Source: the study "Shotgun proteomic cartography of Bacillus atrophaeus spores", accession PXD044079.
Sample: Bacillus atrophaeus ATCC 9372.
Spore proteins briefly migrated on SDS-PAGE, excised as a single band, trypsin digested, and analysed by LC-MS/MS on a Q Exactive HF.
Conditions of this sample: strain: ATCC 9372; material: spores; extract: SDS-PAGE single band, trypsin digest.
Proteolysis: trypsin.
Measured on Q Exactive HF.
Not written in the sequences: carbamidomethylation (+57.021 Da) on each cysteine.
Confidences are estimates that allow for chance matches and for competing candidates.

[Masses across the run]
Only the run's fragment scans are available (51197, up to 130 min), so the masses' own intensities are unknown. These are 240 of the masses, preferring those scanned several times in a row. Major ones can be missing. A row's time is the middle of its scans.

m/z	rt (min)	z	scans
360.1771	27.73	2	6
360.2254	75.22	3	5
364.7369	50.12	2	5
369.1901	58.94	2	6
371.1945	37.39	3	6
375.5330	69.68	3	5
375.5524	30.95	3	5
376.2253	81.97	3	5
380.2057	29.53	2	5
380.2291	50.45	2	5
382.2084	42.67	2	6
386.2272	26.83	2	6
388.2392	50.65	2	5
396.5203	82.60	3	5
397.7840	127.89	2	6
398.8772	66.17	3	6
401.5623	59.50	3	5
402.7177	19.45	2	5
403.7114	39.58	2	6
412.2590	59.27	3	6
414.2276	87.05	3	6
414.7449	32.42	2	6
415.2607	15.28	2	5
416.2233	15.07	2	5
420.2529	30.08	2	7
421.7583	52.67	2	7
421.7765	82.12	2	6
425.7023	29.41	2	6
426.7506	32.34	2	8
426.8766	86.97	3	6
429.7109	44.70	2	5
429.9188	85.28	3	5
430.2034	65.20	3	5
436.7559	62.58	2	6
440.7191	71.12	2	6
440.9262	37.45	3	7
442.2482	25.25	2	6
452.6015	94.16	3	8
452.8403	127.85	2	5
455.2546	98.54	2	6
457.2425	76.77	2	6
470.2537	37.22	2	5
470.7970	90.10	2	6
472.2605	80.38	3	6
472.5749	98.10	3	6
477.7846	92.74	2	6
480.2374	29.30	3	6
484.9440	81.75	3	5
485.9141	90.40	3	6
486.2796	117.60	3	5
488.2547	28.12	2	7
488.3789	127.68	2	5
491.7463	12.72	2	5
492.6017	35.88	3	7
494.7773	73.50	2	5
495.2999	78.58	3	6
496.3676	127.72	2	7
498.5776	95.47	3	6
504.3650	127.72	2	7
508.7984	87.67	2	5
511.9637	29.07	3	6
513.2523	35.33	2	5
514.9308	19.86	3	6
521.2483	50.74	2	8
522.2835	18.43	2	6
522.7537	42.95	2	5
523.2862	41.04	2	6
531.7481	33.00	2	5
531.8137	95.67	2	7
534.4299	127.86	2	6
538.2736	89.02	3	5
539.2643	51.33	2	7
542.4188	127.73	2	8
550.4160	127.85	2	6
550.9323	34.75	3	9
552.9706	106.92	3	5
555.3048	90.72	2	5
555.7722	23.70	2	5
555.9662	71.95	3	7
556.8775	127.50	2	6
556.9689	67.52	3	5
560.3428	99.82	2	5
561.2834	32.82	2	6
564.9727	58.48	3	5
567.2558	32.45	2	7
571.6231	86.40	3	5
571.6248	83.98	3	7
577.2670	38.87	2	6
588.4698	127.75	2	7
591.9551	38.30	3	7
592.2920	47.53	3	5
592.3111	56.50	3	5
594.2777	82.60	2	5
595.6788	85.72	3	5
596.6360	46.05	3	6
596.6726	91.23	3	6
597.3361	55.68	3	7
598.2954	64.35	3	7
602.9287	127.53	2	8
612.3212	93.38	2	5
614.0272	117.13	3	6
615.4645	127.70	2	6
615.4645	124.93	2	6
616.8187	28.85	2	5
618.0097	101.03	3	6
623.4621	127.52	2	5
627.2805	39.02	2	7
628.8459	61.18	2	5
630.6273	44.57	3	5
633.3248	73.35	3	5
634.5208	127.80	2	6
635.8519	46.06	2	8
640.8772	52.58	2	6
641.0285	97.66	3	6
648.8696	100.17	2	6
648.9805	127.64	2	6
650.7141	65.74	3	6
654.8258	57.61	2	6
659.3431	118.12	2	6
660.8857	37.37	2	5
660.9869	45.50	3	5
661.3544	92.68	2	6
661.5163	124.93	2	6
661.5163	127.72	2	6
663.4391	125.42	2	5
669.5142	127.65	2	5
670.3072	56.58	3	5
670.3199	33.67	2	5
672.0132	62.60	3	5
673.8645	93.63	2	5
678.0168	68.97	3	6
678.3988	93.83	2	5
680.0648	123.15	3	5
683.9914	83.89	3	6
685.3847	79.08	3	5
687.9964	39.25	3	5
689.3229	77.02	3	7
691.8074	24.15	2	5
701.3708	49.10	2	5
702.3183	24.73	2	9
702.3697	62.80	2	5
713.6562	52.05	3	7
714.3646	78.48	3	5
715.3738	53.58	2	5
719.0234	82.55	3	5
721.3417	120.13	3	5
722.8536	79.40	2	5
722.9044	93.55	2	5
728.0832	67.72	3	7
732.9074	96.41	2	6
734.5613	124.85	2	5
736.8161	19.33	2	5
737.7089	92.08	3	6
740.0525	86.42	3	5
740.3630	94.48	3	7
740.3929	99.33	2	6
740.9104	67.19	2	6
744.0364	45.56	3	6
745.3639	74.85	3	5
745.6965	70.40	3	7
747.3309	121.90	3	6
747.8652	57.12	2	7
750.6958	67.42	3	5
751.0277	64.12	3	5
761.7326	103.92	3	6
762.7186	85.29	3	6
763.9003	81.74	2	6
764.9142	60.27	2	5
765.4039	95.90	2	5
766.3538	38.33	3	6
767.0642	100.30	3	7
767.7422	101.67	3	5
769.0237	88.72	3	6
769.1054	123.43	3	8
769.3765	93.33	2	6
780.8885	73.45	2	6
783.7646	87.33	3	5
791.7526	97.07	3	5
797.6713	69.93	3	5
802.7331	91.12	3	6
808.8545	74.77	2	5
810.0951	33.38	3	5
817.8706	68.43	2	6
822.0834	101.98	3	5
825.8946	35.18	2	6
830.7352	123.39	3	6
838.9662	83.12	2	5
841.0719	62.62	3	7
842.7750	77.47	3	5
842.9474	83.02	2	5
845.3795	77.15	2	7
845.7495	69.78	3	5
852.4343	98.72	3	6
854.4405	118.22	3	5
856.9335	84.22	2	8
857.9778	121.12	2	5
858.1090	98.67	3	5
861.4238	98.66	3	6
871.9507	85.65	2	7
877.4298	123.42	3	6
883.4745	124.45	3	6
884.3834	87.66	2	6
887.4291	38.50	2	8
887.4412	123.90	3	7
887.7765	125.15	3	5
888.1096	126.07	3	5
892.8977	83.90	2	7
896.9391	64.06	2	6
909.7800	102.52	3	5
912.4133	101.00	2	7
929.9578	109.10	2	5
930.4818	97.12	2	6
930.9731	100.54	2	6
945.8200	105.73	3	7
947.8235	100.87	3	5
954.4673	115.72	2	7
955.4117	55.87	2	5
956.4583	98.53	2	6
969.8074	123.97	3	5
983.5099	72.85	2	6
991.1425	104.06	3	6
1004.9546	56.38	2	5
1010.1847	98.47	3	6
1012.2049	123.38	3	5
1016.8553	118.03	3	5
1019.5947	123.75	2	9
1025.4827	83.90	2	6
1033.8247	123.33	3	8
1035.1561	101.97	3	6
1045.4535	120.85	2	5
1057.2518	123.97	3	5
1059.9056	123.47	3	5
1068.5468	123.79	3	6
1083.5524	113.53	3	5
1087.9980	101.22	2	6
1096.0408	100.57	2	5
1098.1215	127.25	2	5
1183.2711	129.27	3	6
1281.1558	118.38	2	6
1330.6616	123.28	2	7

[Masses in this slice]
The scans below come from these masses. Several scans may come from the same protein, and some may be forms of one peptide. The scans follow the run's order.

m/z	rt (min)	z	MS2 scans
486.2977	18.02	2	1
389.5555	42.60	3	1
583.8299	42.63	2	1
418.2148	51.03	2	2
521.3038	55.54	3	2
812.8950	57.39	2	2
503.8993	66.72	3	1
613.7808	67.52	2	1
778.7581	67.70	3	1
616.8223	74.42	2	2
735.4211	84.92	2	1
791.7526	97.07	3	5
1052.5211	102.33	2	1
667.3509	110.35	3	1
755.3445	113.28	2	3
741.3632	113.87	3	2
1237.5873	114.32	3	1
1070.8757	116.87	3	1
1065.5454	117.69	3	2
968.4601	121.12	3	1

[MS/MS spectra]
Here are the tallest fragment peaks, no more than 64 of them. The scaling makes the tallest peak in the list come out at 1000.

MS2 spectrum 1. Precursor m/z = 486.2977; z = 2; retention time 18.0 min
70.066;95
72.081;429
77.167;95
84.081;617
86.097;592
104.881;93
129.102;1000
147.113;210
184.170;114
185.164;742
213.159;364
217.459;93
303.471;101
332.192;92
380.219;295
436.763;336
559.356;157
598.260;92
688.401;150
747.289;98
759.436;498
Fragment assignments: 72.08 is imm. V; 84.08 is imm. K-NH3; 86.10 is imm. L/I; 129.10 is y1-H2O; 147.11 is y1; 185.16 is a2; 213.16 is b2; 332.19 is y3; 380.22 is y7²⁺; 436.76 is y8²⁺; 559.36 is y5; 688.40 is y6; 759.44 is y7
Plausible peptides:
1. VLAEKVNAK [0.99]
Protein: Alanine--tRNA ligase (alaS, A0ABN3ZBS1)

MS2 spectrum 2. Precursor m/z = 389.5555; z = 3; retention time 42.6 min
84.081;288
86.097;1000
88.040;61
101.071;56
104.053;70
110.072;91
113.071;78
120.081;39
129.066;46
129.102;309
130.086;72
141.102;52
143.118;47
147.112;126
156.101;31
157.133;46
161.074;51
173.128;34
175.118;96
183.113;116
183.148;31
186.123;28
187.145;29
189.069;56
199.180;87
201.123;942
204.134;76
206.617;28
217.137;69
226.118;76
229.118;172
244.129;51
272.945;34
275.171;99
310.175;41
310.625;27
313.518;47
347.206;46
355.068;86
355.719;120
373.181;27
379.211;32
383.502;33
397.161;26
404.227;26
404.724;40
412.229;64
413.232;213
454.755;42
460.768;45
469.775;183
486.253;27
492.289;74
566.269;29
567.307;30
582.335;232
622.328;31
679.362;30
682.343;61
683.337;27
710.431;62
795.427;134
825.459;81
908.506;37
Fragment assignments: 84.08 is imm. K-NH3; 86.10 is imm. L/I; 88.04 is a1; 101.07 is AG-CO internal; 110.07 is imm. H; 129.07 is AG internal; 129.10 is y1-H2O; 130.09 is y1-NH3; 147.11 is y1; 186.12 is y2-H2O; 201.12 is a2; 204.13 is y2; 206.62 is y4²⁺; 229.12 is b2; 244.13 is DK internal; 275.17 is y3; 313.52 is y9³⁺; 347.21 is y7-NH3²⁺; 355.72 is y7²⁺; 379.21 is GLHA internal; 404.23 is y8-H2O²⁺; 412.23 is y4; 413.23 is y8²⁺; 460.77 is y9-H2O²⁺; 469.78 is y9²⁺; 567.31 is b5-H2O; 582.34 is y6; 710.43 is y7; 825.46 is y8
Plausible peptides:
1. DLIDKGLHAGK [0.99]
Protein: Alanine--tRNA ligase (alaS, A0ABN3ZBS1)

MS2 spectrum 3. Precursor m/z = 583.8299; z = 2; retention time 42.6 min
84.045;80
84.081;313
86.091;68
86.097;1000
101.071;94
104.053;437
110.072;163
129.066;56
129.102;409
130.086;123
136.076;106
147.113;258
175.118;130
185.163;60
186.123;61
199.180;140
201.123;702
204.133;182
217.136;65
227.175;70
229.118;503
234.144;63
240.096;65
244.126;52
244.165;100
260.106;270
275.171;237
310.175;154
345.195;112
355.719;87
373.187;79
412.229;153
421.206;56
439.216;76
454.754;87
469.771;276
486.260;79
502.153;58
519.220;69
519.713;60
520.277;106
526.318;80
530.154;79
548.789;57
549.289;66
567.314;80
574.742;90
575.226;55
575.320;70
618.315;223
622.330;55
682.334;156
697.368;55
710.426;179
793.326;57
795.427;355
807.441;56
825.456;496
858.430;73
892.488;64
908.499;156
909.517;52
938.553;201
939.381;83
The same neutral mass as scan 2, at another charge and at about the same time. The peaks in common include scan 2's y1, y2, y3, y4, y7, y7²⁺, y8 and y9²⁺.
Fragment assignments: 84.08 is imm. K-NH3; 86.10 is imm. L/I; 101.07 is AG-CO internal; 110.07 is imm. H; 129.07 is AG internal; 129.10 is y1-H2O; 130.09 is y1-NH3; 147.11 is y1; 186.12 is y2-H2O; 199.18 is LI-CO internal; 201.12 is a2; 204.13 is y2; 227.18 is LI internal; 229.12 is b2; 244.13 is DK internal; 275.17 is y3; 355.72 is y7²⁺; 412.23 is y4; 439.22 is b4-H2O; 469.77 is y9²⁺; 526.32 is y10²⁺; 567.31 is b5-H2O; 575.32 is precursor-NH3²⁺; 710.43 is y7; 807.44 is y8-H2O; 825.46 is y8; 892.49 is b8
Plausible peptides:
1. DLIDKGLHAGK [0.99]
Protein: Alanine--tRNA ligase (alaS, A0ABN3ZBS1)

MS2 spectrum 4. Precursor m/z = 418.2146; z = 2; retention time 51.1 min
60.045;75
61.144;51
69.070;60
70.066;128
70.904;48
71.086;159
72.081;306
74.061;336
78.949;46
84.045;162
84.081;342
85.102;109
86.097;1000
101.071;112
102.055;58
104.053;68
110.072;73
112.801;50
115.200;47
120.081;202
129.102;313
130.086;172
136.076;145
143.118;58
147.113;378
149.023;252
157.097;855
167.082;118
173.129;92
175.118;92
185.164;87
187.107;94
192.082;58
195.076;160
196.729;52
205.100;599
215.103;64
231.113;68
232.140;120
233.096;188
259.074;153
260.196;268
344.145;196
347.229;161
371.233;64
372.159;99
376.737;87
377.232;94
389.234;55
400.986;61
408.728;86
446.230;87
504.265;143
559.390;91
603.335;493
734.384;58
Fragment assignments: 72.08 is imm. V; 74.06 is a1; 84.05 is imm. E-H2O; 84.08 is imm. K-NH3; 86.10 is imm. L/I; 102.06 is imm. E; 104.05 is imm. M; 129.10 is y1-H2O; 130.09 is y1-NH3; 147.11 is y1; 187.11 is VD-CO internal; 205.10 is a2; 215.10 is VD internal; 233.10 is b2; 260.20 is y2; 344.15 is VDE internal; 371.23 is y3-H2O; 389.23 is y3; 504.27 is y4; 603.34 is y5; 734.38 is y6
Plausible peptides:
1. TMVDELK [0.99]
Protein: Alanine--tRNA ligase (alaS, A0ABN3ZBS1)

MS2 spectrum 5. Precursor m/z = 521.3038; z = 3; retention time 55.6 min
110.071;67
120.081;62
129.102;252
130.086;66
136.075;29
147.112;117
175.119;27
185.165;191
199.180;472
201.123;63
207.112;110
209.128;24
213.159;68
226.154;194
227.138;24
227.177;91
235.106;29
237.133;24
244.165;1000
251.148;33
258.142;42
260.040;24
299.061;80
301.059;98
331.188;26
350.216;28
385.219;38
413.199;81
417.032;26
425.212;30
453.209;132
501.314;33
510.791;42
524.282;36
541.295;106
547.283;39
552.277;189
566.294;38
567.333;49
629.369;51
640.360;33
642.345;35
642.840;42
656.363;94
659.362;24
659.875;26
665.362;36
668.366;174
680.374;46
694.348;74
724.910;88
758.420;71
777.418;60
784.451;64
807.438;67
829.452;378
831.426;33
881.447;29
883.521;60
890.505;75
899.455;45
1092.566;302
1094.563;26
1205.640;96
Fragment assignments: 110.07 is imm. H; 129.10 is y1-H2O; 130.09 is y1-NH3; 147.11 is y1; 199.18 is a2; 201.12 is IS internal; 226.15 is y2-H2O; 227.14 is y2-NH3; 227.18 is b2; 237.13 is HV internal; 244.17 is y2; 251.15 is LH internal; 331.19 is b6-H2O²⁺; 350.22 is LHV internal; 453.21 is SDLH internal; 510.79 is y9²⁺; 541.30 is y5-H2O; 567.33 is y10²⁺; 656.36 is y6; 659.36 is y12-H2O²⁺; 659.88 is b12²⁺; 668.37 is y12²⁺; 724.91 is y13²⁺; 784.45 is y7; 883.52 is y8
Plausible peptides:
1. IISDLHVKPSIDPK [0.99]
Protein: NH(3)-dependent NAD(+) synthetase (nadE, A0ABN3ZMI8)

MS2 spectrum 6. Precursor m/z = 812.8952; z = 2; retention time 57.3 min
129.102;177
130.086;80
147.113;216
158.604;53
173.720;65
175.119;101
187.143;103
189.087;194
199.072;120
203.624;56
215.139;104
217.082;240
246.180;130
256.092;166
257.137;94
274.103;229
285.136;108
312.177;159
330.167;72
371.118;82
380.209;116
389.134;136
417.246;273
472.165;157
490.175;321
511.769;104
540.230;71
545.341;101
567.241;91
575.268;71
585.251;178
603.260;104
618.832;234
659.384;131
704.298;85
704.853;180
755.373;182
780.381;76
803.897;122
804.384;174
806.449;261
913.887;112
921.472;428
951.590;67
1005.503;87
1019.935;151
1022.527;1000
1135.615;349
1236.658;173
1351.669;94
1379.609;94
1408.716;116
Fragment assignments: 129.10 is y1-H2O; 130.09 is y1-NH3; 147.11 is y1; 187.14 is TL-CO internal; 189.09 is a2; 199.07 is b2-H2O; 215.14 is TL internal; 217.08 is b2; 246.18 is y2; 256.09 is b3-H2O; 274.10 is b3; 330.17 is DTL internal; 371.12 is b4-H2O; 389.13 is b4; 417.25 is y4; 472.17 is b5-H2O; 490.18 is b5; 511.77 is y9²⁺; 545.34 is y5; 575.27 is a6; 585.25 is b6-H2O; 603.26 is b6; 618.83 is y11²⁺; 659.38 is y6; 704.30 is b7; 704.85 is y13²⁺; 755.37 is y14²⁺; 803.90 is precursor-H2O²⁺; 804.38 is precursor-NH3²⁺; 806.45 is y7; 921.47 is y8; 1005.50 is y9-NH3; 1022.53 is y9; 1135.62 is y10; 1236.66 is y11; 1351.67 is y12; 1379.61 is b13; 1408.72 is y13
Plausible peptides:
1. DTGDTLTDFNKGNVK [0.99]
Protein: NH(3)-dependent NAD(+) synthetase (nadE, A0ABN3ZMI8)

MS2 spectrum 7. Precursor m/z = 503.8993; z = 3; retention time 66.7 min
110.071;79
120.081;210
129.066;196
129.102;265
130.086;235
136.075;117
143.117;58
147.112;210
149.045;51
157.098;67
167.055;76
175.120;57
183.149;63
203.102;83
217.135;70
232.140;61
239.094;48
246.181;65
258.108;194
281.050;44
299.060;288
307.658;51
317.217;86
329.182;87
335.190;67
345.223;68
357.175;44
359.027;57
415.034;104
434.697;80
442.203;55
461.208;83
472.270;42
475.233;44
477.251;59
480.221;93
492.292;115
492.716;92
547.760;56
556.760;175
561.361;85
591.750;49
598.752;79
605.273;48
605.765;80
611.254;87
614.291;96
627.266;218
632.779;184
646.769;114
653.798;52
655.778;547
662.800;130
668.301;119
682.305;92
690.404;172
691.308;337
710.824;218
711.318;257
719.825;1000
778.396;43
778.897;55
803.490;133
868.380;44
Fragment assignments: 120.08 is imm. F; 129.10 is y1-H2O; 130.09 is y1-NH3; 147.11 is y1; 614.29 is b6; 632.78 is y10-H2O²⁺; 682.31 is y11-H2O²⁺; 691.31 is y11²⁺
Plausible peptides:
1. QVPASMFDDWWK [0.90]
Protein: NH(3)-dependent NAD(+) synthetase (nadE, A0ABN3ZMI8)
Probable second peptide in the scan: TTIELITSK/2 at m/z 503.29, with 203.10 is b2; 335.19 is y3; 561.36 is y5; 690.40 is y6; 803.49 is y7

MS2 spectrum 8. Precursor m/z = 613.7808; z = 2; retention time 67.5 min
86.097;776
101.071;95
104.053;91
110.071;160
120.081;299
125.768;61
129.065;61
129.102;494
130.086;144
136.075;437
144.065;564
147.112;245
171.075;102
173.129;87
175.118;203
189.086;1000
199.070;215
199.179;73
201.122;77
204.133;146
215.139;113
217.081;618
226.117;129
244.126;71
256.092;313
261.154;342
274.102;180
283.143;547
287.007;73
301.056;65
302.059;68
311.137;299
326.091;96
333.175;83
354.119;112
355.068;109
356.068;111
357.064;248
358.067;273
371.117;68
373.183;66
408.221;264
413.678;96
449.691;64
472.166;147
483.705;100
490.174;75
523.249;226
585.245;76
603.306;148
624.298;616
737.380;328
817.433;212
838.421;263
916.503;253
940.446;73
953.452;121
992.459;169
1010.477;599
Compared with scan 6, the neutral mass is about 398.23 Da lighter. Shared peaks include that scan's b2, b3, b5 and y1. Shifted by that mass: scan 6's y6 to 261.15 (y2 here), y7 to 408.22 (y3 here), y8 to 523.25 (y4 here), y9 to 624.30 (y5 here), y10 to 737.38 (y6 here).
Fragment assignments: 86.10 is imm. L/I; 120.08 is imm. F; 129.10 is y1-H2O; 130.09 is y1-NH3; 147.11 is y1; 189.09 is a2; 199.07 is b2-H2O; 215.14 is TL internal; 217.08 is b2; 244.13 is y2-NH3; 256.09 is b3-H2O; 261.15 is y2; 274.10 is b3; 371.12 is b4-H2O; 408.22 is y3; 472.17 is b5-H2O; 490.17 is b5; 523.25 is y4; 585.25 is b6-H2O; 624.30 is y5; 737.38 is y6; 838.42 is y7; 953.45 is y8; 992.46 is y9-H2O; 1010.48 is y9
Plausible peptides:
1. DTGDTLTDFNK [0.99]
Protein: NH(3)-dependent NAD(+) synthetase (nadE, A0ABN3ZMI8)

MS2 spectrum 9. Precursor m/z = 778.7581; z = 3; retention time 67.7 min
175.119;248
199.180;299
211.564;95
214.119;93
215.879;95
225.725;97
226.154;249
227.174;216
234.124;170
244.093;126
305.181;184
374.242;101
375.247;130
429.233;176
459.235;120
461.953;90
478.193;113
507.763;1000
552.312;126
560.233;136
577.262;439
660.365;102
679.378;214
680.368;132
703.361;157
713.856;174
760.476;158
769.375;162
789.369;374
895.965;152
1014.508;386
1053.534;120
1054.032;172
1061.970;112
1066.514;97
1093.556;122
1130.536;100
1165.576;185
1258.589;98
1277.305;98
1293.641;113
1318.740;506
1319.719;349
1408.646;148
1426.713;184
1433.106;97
Fragment assignments: 175.12 is y1; 199.18 is a2; 226.15 is KP internal; 227.17 is b2; 429.23 is b4; 459.24 is y7²⁺; 507.76 is y8²⁺; 679.38 is b6; 713.86 is y12²⁺; 789.37 is y6; 895.97 is y15²⁺; 1014.51 is y8; 1053.53 is y18²⁺; 1054.03 is y18²⁺ isotope; 1318.74 is b12; 1426.71 is y12
Plausible peptides:
1. IISDLHVKPSIDPKQEIEDR with an M+2 precursor [0.90]
Protein: NH(3)-dependent NAD(+) synthetase (nadE, A0ABN3ZMI8)

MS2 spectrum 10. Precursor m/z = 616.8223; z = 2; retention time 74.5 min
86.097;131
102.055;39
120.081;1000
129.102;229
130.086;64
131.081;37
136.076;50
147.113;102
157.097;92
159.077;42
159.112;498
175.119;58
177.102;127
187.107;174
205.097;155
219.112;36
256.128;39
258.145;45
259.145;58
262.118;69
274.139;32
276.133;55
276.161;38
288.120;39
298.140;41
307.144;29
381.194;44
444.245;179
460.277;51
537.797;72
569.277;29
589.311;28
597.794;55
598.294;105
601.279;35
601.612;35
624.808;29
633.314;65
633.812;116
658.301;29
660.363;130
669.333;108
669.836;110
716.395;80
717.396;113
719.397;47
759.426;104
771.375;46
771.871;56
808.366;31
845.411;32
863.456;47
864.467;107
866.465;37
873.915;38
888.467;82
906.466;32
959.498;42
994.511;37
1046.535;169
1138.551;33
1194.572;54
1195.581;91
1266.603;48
Fragment assignments: 86.10 is imm. L/I; 102.06 is imm. E; 129.10 is y1-H2O; 130.09 is y1-NH3; 147.11 is y1; 159.11 is a2; 187.11 is b2; 256.13 is b3-H2O; 258.15 is y2-H2O; 274.14 is b3; 276.16 is y2; 288.12 is SAE internal; 460.28 is y4; 589.31 is y5; 660.36 is y6; 759.43 is y7; 888.47 is y8; 959.50 is y9; 1046.54 is y10
Plausible peptides:
1. SVSAEVAEAIEK [0.99]
Protein: NH(3)-dependent NAD(+) synthetase (nadE, A0ABN3ZMI8)

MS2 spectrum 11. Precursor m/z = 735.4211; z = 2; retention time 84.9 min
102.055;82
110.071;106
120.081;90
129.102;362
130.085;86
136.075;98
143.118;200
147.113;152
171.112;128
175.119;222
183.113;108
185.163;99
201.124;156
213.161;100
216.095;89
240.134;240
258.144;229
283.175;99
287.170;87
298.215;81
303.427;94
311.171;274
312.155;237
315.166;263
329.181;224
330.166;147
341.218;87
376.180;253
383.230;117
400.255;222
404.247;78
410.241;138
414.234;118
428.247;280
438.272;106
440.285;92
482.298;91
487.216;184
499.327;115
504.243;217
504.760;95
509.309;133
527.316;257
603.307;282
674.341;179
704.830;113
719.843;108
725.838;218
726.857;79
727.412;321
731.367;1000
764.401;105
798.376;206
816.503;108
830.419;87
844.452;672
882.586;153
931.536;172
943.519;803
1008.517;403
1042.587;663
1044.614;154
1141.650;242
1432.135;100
Fragment assignments: 129.10 is y1-H2O; 130.09 is y1-NH3; 143.12 is a2; 147.11 is y1; 171.11 is b2; 185.16 is VL-CO internal; 213.16 is VL internal; 216.10 is GSA internal; 240.13 is b3-H2O; 258.14 is b3; 311.17 is b4-H2O; 315.17 is GSAV internal; 329.18 is b4; 341.22 is VLGA internal; 376.18 is y3; 400.26 is a5; 410.24 is b5-H2O; 428.25 is b5; 487.22 is y4-NH3; 504.24 is y4; 509.31 is b6-H2O; 527.32 is b6; 603.31 is y5; 674.34 is y6; 731.37 is y7; 844.45 is y8; 943.52 is y9; 1042.59 is y10; 1141.65 is y11
Plausible peptides:
1. LGSAVVVLGAVQNDK [0.99]
Protein: Alanine--tRNA ligase (alaS, A0ABN3ZBS1)

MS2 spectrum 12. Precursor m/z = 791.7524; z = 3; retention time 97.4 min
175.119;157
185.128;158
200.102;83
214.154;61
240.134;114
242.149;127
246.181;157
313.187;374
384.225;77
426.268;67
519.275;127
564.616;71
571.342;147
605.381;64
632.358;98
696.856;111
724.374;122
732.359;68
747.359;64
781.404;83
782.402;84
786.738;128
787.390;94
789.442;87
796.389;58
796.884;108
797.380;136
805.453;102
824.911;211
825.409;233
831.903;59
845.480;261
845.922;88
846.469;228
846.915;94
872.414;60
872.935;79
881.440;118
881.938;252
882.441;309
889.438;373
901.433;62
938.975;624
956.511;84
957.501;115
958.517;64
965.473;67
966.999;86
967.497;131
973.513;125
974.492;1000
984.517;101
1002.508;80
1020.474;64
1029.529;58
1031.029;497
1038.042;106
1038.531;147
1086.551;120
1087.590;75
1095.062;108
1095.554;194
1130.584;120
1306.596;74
Fragment assignments: 175.12 is y1; 185.13 is b2; 200.10 is AQ internal; 214.15 is QL-CO internal; 242.15 is QL internal; 313.19 is b3; 384.23 is AQLA internal; 426.27 is b4; 605.38 is y5; 781.40 is y14²⁺; 805.45 is y7; 824.91 is y15²⁺; 825.41 is y15²⁺ isotope; 889.44 is y16²⁺; 938.98 is y17²⁺; 965.47 is y18-H2O²⁺; 973.51 is y9-H2O; 974.49 is y18²⁺; 1031.03 is y19²⁺; 1086.55 is y20-NH3²⁺; 1095.06 is y20²⁺; 1095.55 is y20²⁺ isotope; 1130.58 is y21²⁺
Plausible peptides:
1. LAQLAVESVREEGGEAEFIAVR [0.99]
Protein: NH(3)-dependent NAD(+) synthetase (nadE, A0ABN3ZMI8)

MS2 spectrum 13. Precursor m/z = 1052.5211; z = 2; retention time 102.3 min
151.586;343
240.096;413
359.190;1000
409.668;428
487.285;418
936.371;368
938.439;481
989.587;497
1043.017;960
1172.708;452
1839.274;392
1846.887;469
Fragment assignments: 240.10 is b2-NH3; 359.19 is y3; 487.29 is y4; 1043.02 is precursor-NH3²⁺; 1172.71 is y10
Plausible peptides:
1. QQDEDDAQLALQFIKPDK with an M+2 precursor [0.20]
2. QQDEDDAQ(deam)LALQFIKPDK with an M+1 precursor [0.15]
3. Q(deam)QDEDDAQLALQFIKPDK with an M+1 precursor [0.10]
4. QQ(deam)DEDDAQLALQFIKPDK with an M+1 precursor [0.10]
The 1 Da shift has two readings: isotope or deamidation.
Protein: NH(3)-dependent NAD(+) synthetase (nadE, A0ABN3ZMI8), if the peptide is right

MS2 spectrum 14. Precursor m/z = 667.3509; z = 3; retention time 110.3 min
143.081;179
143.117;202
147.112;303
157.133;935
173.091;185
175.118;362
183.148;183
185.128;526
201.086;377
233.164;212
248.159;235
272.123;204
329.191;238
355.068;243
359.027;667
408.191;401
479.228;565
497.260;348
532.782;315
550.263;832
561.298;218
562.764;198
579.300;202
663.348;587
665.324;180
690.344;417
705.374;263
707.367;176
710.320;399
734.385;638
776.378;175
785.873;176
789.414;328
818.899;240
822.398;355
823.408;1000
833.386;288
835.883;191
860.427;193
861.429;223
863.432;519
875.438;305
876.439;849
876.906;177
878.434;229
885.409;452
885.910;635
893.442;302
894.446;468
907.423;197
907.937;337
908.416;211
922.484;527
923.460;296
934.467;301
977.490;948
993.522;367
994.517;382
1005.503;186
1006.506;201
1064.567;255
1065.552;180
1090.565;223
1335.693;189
Fragment assignments: 147.11 is y1; 561.30 is y4; 579.30 is b5-NH3; 690.34 is y5; 707.37 is b6-NH3; 776.38 is b14-NH3²⁺; 789.41 is y6; 822.40 is b7-NH3; 876.44 is y7; 893.44 is b8-NH3; 977.49 is y8; 1006.51 is b9-NH3; 1090.57 is y9
Plausible peptides:
1. QPEKLQDALTSVEEWVK [0.90]
Protein: Alanine--tRNA ligase (alaS, A0ABN3ZBS1)

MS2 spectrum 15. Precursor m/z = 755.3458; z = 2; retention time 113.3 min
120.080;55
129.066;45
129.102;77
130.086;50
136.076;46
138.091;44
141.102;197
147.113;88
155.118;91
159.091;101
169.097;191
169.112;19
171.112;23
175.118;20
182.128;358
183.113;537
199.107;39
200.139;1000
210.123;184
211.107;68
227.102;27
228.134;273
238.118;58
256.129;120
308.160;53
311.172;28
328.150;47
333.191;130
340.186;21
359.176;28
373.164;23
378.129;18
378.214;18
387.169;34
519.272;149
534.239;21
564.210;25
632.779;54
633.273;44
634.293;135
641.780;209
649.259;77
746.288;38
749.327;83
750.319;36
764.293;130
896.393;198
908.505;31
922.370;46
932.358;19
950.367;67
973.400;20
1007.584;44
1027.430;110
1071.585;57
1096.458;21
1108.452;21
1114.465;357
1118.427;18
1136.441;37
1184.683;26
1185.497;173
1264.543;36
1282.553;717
Fragment assignments: 120.08 is imm. F; 129.10 is y1-H2O; 130.09 is y1-NH3; 141.10 is PA-CO internal; 147.11 is y1; 159.09 is imm. W; 169.10 is PA internal; 200.14 is a2; 210.12 is b2-H2O; 211.11 is b2-NH3; 228.13 is b2; 238.12 is PAS-H2O internal; 256.13 is PAS internal; 308.16 is b3-NH3; 333.19 is y2; 373.16 is WW internal; 378.13 is FDD internal; 378.21 is b4-H2O; 387.17 is PASM internal; 519.27 is y3; 534.24 is PASMF internal; 564.21 is FDDW internal; 632.78 is y10-H2O²⁺; 633.27 is y10-NH3²⁺; 634.29 is y4; 641.78 is y10²⁺; 649.26 is PASMFD internal; 749.33 is y5; 896.39 is y6; 973.40 is b9-H2O; 1027.43 is y7; 1096.46 is y8-H2O; 1114.47 is y8; 1185.50 is y9; 1264.54 is y10-H2O; 1282.55 is y10
Plausible peptides:
1. QVPASMFDDWWK [0.99]
Protein: NH(3)-dependent NAD(+) synthetase (nadE, A0ABN3ZMI8)

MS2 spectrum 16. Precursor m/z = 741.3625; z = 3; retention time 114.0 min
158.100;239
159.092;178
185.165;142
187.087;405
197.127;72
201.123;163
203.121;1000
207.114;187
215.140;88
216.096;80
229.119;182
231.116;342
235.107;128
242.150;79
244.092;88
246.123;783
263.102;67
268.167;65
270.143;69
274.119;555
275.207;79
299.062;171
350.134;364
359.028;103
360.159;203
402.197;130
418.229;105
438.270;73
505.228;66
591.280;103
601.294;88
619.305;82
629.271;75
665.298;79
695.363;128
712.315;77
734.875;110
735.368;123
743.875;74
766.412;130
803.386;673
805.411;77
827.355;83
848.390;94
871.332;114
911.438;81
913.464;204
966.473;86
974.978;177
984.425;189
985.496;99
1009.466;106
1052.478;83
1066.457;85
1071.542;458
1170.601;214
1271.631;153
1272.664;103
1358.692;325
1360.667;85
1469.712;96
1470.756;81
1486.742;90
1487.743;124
Fragment assignments: 159.09 is imm. W; 246.12 is a2; 274.12 is b2; 275.21 is y2; 350.13 is SFD internal; 438.27 is y3; 695.36 is y5; 734.88 is y13-H2O²⁺; 735.37 is precursor-H2O³⁺; 743.88 is y13²⁺; 766.41 is y6; 913.46 is y7; 966.47 is y17-NH3²⁺; 974.98 is y17²⁺; 1052.48 is b9; 1071.54 is y9; 1170.60 is y10; 1358.69 is y12; 1469.71 is y13-NH3; 1486.74 is y13; 1487.74 is y13 isotope
Plausible peptides:
1. SWSFDIQSTVSAFAEQYKK [0.99]
Protein: NH(3)-dependent NAD(+) synthetase (nadE, A0ABN3ZMI8)

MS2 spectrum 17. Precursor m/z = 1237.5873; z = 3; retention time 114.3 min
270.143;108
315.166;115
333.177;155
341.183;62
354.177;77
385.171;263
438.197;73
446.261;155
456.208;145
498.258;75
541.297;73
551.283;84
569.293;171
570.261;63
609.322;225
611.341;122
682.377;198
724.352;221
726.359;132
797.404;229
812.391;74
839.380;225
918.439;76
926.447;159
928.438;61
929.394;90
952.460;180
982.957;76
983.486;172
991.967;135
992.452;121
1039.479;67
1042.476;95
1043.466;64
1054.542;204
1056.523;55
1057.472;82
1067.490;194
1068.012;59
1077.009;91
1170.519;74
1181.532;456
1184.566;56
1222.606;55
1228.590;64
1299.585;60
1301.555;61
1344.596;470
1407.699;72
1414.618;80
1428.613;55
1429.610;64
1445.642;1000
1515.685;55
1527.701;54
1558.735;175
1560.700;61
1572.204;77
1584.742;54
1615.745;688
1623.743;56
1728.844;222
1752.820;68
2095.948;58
Fragment assignments: 270.14 is b3; 315.17 is y3-H2O; 333.18 is y3; 341.18 is b4; 354.18 is PQQ internal; 385.17 is PTAD internal; 438.20 is b5-H2O; 446.26 is y4; 456.21 is b5; 498.26 is PTADL internal; 541.30 is a6; 551.28 is b6-H2O; 569.29 is b6; 609.32 is y5; 611.34 is PTADLL internal; 682.38 is b7; 724.35 is y6; 797.40 is b8; 812.39 is b15²⁺; 839.38 is y7; 918.44 is b17-H2O²⁺; 926.45 is b9; 952.46 is y8; 982.96 is b18-H2O²⁺; 991.97 is b18²⁺; 1054.54 is b10; 1067.49 is y9; 1068.01 is b20-H2O²⁺; 1077.01 is b20²⁺; 1181.53 is y10; 1344.60 is y11; 1407.70 is b13; 1428.61 is y12-NH3; 1429.61 is y12-NH3 isotope; 1445.64 is y12; 1558.74 is y13; 1615.75 is y14; 1728.84 is y15; 1752.82 is b16
Plausible peptides:
1. APTADLLDEKPQQTDETELGITYNDIDDYLEGK [0.99]
Protein: NH(3)-dependent NAD(+) synthetase (nadE, A0ABN3ZMI8)

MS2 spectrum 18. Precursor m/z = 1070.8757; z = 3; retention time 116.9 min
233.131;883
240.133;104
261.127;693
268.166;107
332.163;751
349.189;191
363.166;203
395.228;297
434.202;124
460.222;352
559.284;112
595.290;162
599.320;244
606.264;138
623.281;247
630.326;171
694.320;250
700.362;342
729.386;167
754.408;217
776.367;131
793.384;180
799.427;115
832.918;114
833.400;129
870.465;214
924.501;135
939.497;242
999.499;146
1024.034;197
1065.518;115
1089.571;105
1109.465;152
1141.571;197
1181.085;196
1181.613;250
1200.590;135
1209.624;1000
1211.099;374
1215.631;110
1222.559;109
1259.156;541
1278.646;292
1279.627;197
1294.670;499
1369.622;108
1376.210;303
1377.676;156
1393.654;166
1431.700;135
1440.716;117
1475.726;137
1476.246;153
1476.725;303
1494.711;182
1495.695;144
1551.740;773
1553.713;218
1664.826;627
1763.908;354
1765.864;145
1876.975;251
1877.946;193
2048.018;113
Fragment assignments: 233.13 is a2; 261.13 is b2; 268.17 is b3-CH4SO; 332.16 is b3; 363.17 is AQY internal; 395.23 is y3; 434.20 is AQYA internal; 460.22 is b4; 559.28 is b5-CH4SO; 595.29 is a5; 599.32 is y5; 606.26 is b5-NH3; 623.28 is b5; 630.33 is b6-CH4SO; 694.32 is b6; 700.36 is y6; 729.39 is b7-CH4SO; 776.37 is y15²⁺; 793.38 is b7; 799.43 is y7; 832.92 is y16²⁺; 833.40 is b8-NH3; 870.47 is y8; 999.50 is y9; 1024.03 is y20²⁺; 1141.57 is y11; 1181.09 is y23²⁺; 1200.59 is y24-H2O²⁺; 1209.62 is y24²⁺; 1259.16 is y25²⁺; 1278.65 is y12; 1294.67 is y26²⁺; 1376.21 is y27²⁺; 1393.65 is y13; 1431.70 is y28-NH3²⁺; 1475.73 is y29²⁺; 1476.73 is y14-H2O; 1494.71 is y14; 1551.74 is y15; 1664.83 is y16; 1763.91 is y17; 1876.98 is y18
Plausible peptides:
1. M(ox)IAQYAVGGQEGLLVLGTDHAAEAVTGFFTK [0.99]
Protein: NH(3)-dependent NAD(+) synthetase (nadE, A0ABN3ZMI8)

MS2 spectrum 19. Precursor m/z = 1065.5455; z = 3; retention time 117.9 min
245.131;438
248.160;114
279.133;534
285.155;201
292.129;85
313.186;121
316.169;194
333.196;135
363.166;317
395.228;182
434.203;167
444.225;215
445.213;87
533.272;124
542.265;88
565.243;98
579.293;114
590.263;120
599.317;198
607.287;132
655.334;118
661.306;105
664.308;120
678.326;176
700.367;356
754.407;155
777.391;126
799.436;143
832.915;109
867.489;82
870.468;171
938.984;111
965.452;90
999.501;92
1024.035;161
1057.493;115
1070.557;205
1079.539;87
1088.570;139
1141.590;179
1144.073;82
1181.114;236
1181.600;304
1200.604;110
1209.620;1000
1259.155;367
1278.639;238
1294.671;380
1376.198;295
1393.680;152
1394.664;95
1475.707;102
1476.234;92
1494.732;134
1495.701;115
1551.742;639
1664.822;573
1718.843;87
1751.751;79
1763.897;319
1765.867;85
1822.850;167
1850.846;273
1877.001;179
Compared with scan 18, this peptide measures about 15.99 Da lighter. The peaks in common include scan 18's y16²⁺, y17, y18, y20²⁺, y24²⁺, y25²⁺, y26²⁺ and y27²⁺. Moved by the same mass: that scan's b2 to 245.13, b3 to 316.17, b4 to 444.23, b5 to 607.29, b6 to 678.33.
Fragment assignments: 245.13 is b2; 248.16 is y2; 285.16 is AVGG internal; 292.13 is QY internal; 313.19 is IAQ internal; 316.17 is b3; 363.17 is AQY internal; 395.23 is y3; 434.20 is AQYA internal; 444.23 is b4; 579.29 is a5; 590.26 is b5-NH3; 599.32 is y5; 607.29 is b5; 661.31 is b6-NH3; 678.33 is b6; 700.37 is y6; 777.39 is b7; 799.44 is y7; 832.92 is y16²⁺; 870.47 is y8; 938.98 is y18²⁺; 999.50 is y9; 1024.04 is y20²⁺; 1070.56 is y10; 1088.57 is y21²⁺; 1141.59 is y11; 1144.07 is y22-NH3²⁺; 1181.11 is y23²⁺; 1200.60 is y24-H2O²⁺; 1209.62 is y24²⁺; 1259.16 is y25²⁺; 1278.64 is y12; 1294.67 is y26²⁺; 1376.20 is y27²⁺; 1393.68 is y13; 1494.73 is y14; 1551.74 is y15; 1664.82 is y16; 1763.90 is y17; 1877.00 is y18
Plausible peptides:
1. MIAQYAVGGQEGLLVLGTDHAAEAVTGFFTK [0.99]
Protein: NH(3)-dependent NAD(+) synthetase (nadE, A0ABN3ZMI8)

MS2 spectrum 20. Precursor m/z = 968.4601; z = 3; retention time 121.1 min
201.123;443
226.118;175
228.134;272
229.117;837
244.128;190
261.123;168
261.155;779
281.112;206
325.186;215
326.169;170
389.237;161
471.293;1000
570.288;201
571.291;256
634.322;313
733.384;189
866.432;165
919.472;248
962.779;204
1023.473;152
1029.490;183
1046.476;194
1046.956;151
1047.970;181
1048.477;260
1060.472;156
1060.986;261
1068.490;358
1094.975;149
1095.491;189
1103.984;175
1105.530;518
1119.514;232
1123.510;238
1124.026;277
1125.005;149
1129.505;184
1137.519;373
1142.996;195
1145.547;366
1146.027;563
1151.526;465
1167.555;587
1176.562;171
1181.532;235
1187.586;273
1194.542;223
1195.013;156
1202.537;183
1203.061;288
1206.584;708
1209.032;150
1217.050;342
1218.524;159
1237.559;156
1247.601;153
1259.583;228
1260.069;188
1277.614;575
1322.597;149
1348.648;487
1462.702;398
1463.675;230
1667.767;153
Fragment assignments: 1145.55 is b11; 1181.53 is y24²⁺; 1217.05 is y25²⁺; 1259.58 is b13
Plausible peptides:
1. LVKQAAEMCGGGGGGRPDM(ox)AQAGGKQPEK with an M+2 precursor [0.25]
2. LVKQ(deam)AAEMCGGGGGGRPDM(ox)AQAGGKQPEK with an M+1 precursor [0.15]
3. QEGKTLGEAHLYFGCRNDNDFIYR [0.10]
4. LVKQAAEMCGGGGGGRPDM(ox)AQ(deam)AGGKQPEK with an M+1 precursor [0.05]
Protein: Alanine--tRNA ligase (alaS, A0ABN3ZBS1), if the peptide is right

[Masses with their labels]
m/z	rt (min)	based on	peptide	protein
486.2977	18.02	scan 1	VLAEKVNAK	alaS
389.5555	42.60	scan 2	DLIDKGLHAGK	alaS
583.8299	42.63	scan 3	DLIDKGLHAGK	alaS
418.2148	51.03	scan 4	TMVDELK	alaS
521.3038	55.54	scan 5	IISDLHVKPSIDPK	nadE
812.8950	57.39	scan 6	DTGDTLTDFNKGNVK	nadE
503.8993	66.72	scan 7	QVPASMFDDWWK	nadE
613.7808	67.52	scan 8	DTGDTLTDFNK	nadE
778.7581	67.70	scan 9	IISDLHVKPSIDPKQEIEDR with an M+2 precursor	nadE
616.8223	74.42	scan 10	SVSAEVAEAIEK	nadE
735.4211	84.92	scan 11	LGSAVVVLGAVQNDK	alaS
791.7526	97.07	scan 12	LAQLAVESVREEGGEAEFIAVR	nadE
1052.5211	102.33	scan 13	QQDEDDAQLALQFIKPDK with an M+2 precursor (only a guess)	nadE, if the peptide is right
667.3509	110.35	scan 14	QPEKLQDALTSVEEWVK	alaS
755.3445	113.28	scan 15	QVPASMFDDWWK	nadE
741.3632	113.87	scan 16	SWSFDIQSTVSAFAEQYKK	nadE
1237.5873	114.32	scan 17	APTADLLDEKPQQTDETELGITYNDIDDYLEGK	nadE
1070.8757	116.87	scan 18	M(ox)IAQYAVGGQEGLLVLGTDHAAEAVTGFFTK	nadE
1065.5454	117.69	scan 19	MIAQYAVGGQEGLLVLGTDHAAEAVTGFFTK	nadE
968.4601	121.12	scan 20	LVKQAAEMCGGGGGGRPDM(ox)AQAGGKQPEK with an M+2 precursor (only a guess)	alaS, if the peptide is right

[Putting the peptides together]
- Scans 1, 2, 3, 4, 11 and 14: 5 peptides of Alanine--tRNA ligase (alaS, A0ABN3ZBS1). These scans cover residues 775-783, 790-796, 799-813, 823-833 and 859-875 of its 878 residues. Scan 20 may belong here too.
- Scans 5, 6, 7, 8, 9, 10, 12, 15, 16, 17, 18 and 19: 10 peptides of NH(3)-dependent NAD(+) synthetase (nadE, A0ABN3ZMI8). These scans cover residues 7-26, 58-79, 103-136, 141-171, 207-251 and 261-272 of its 272 residues. Scan 13 may belong here too.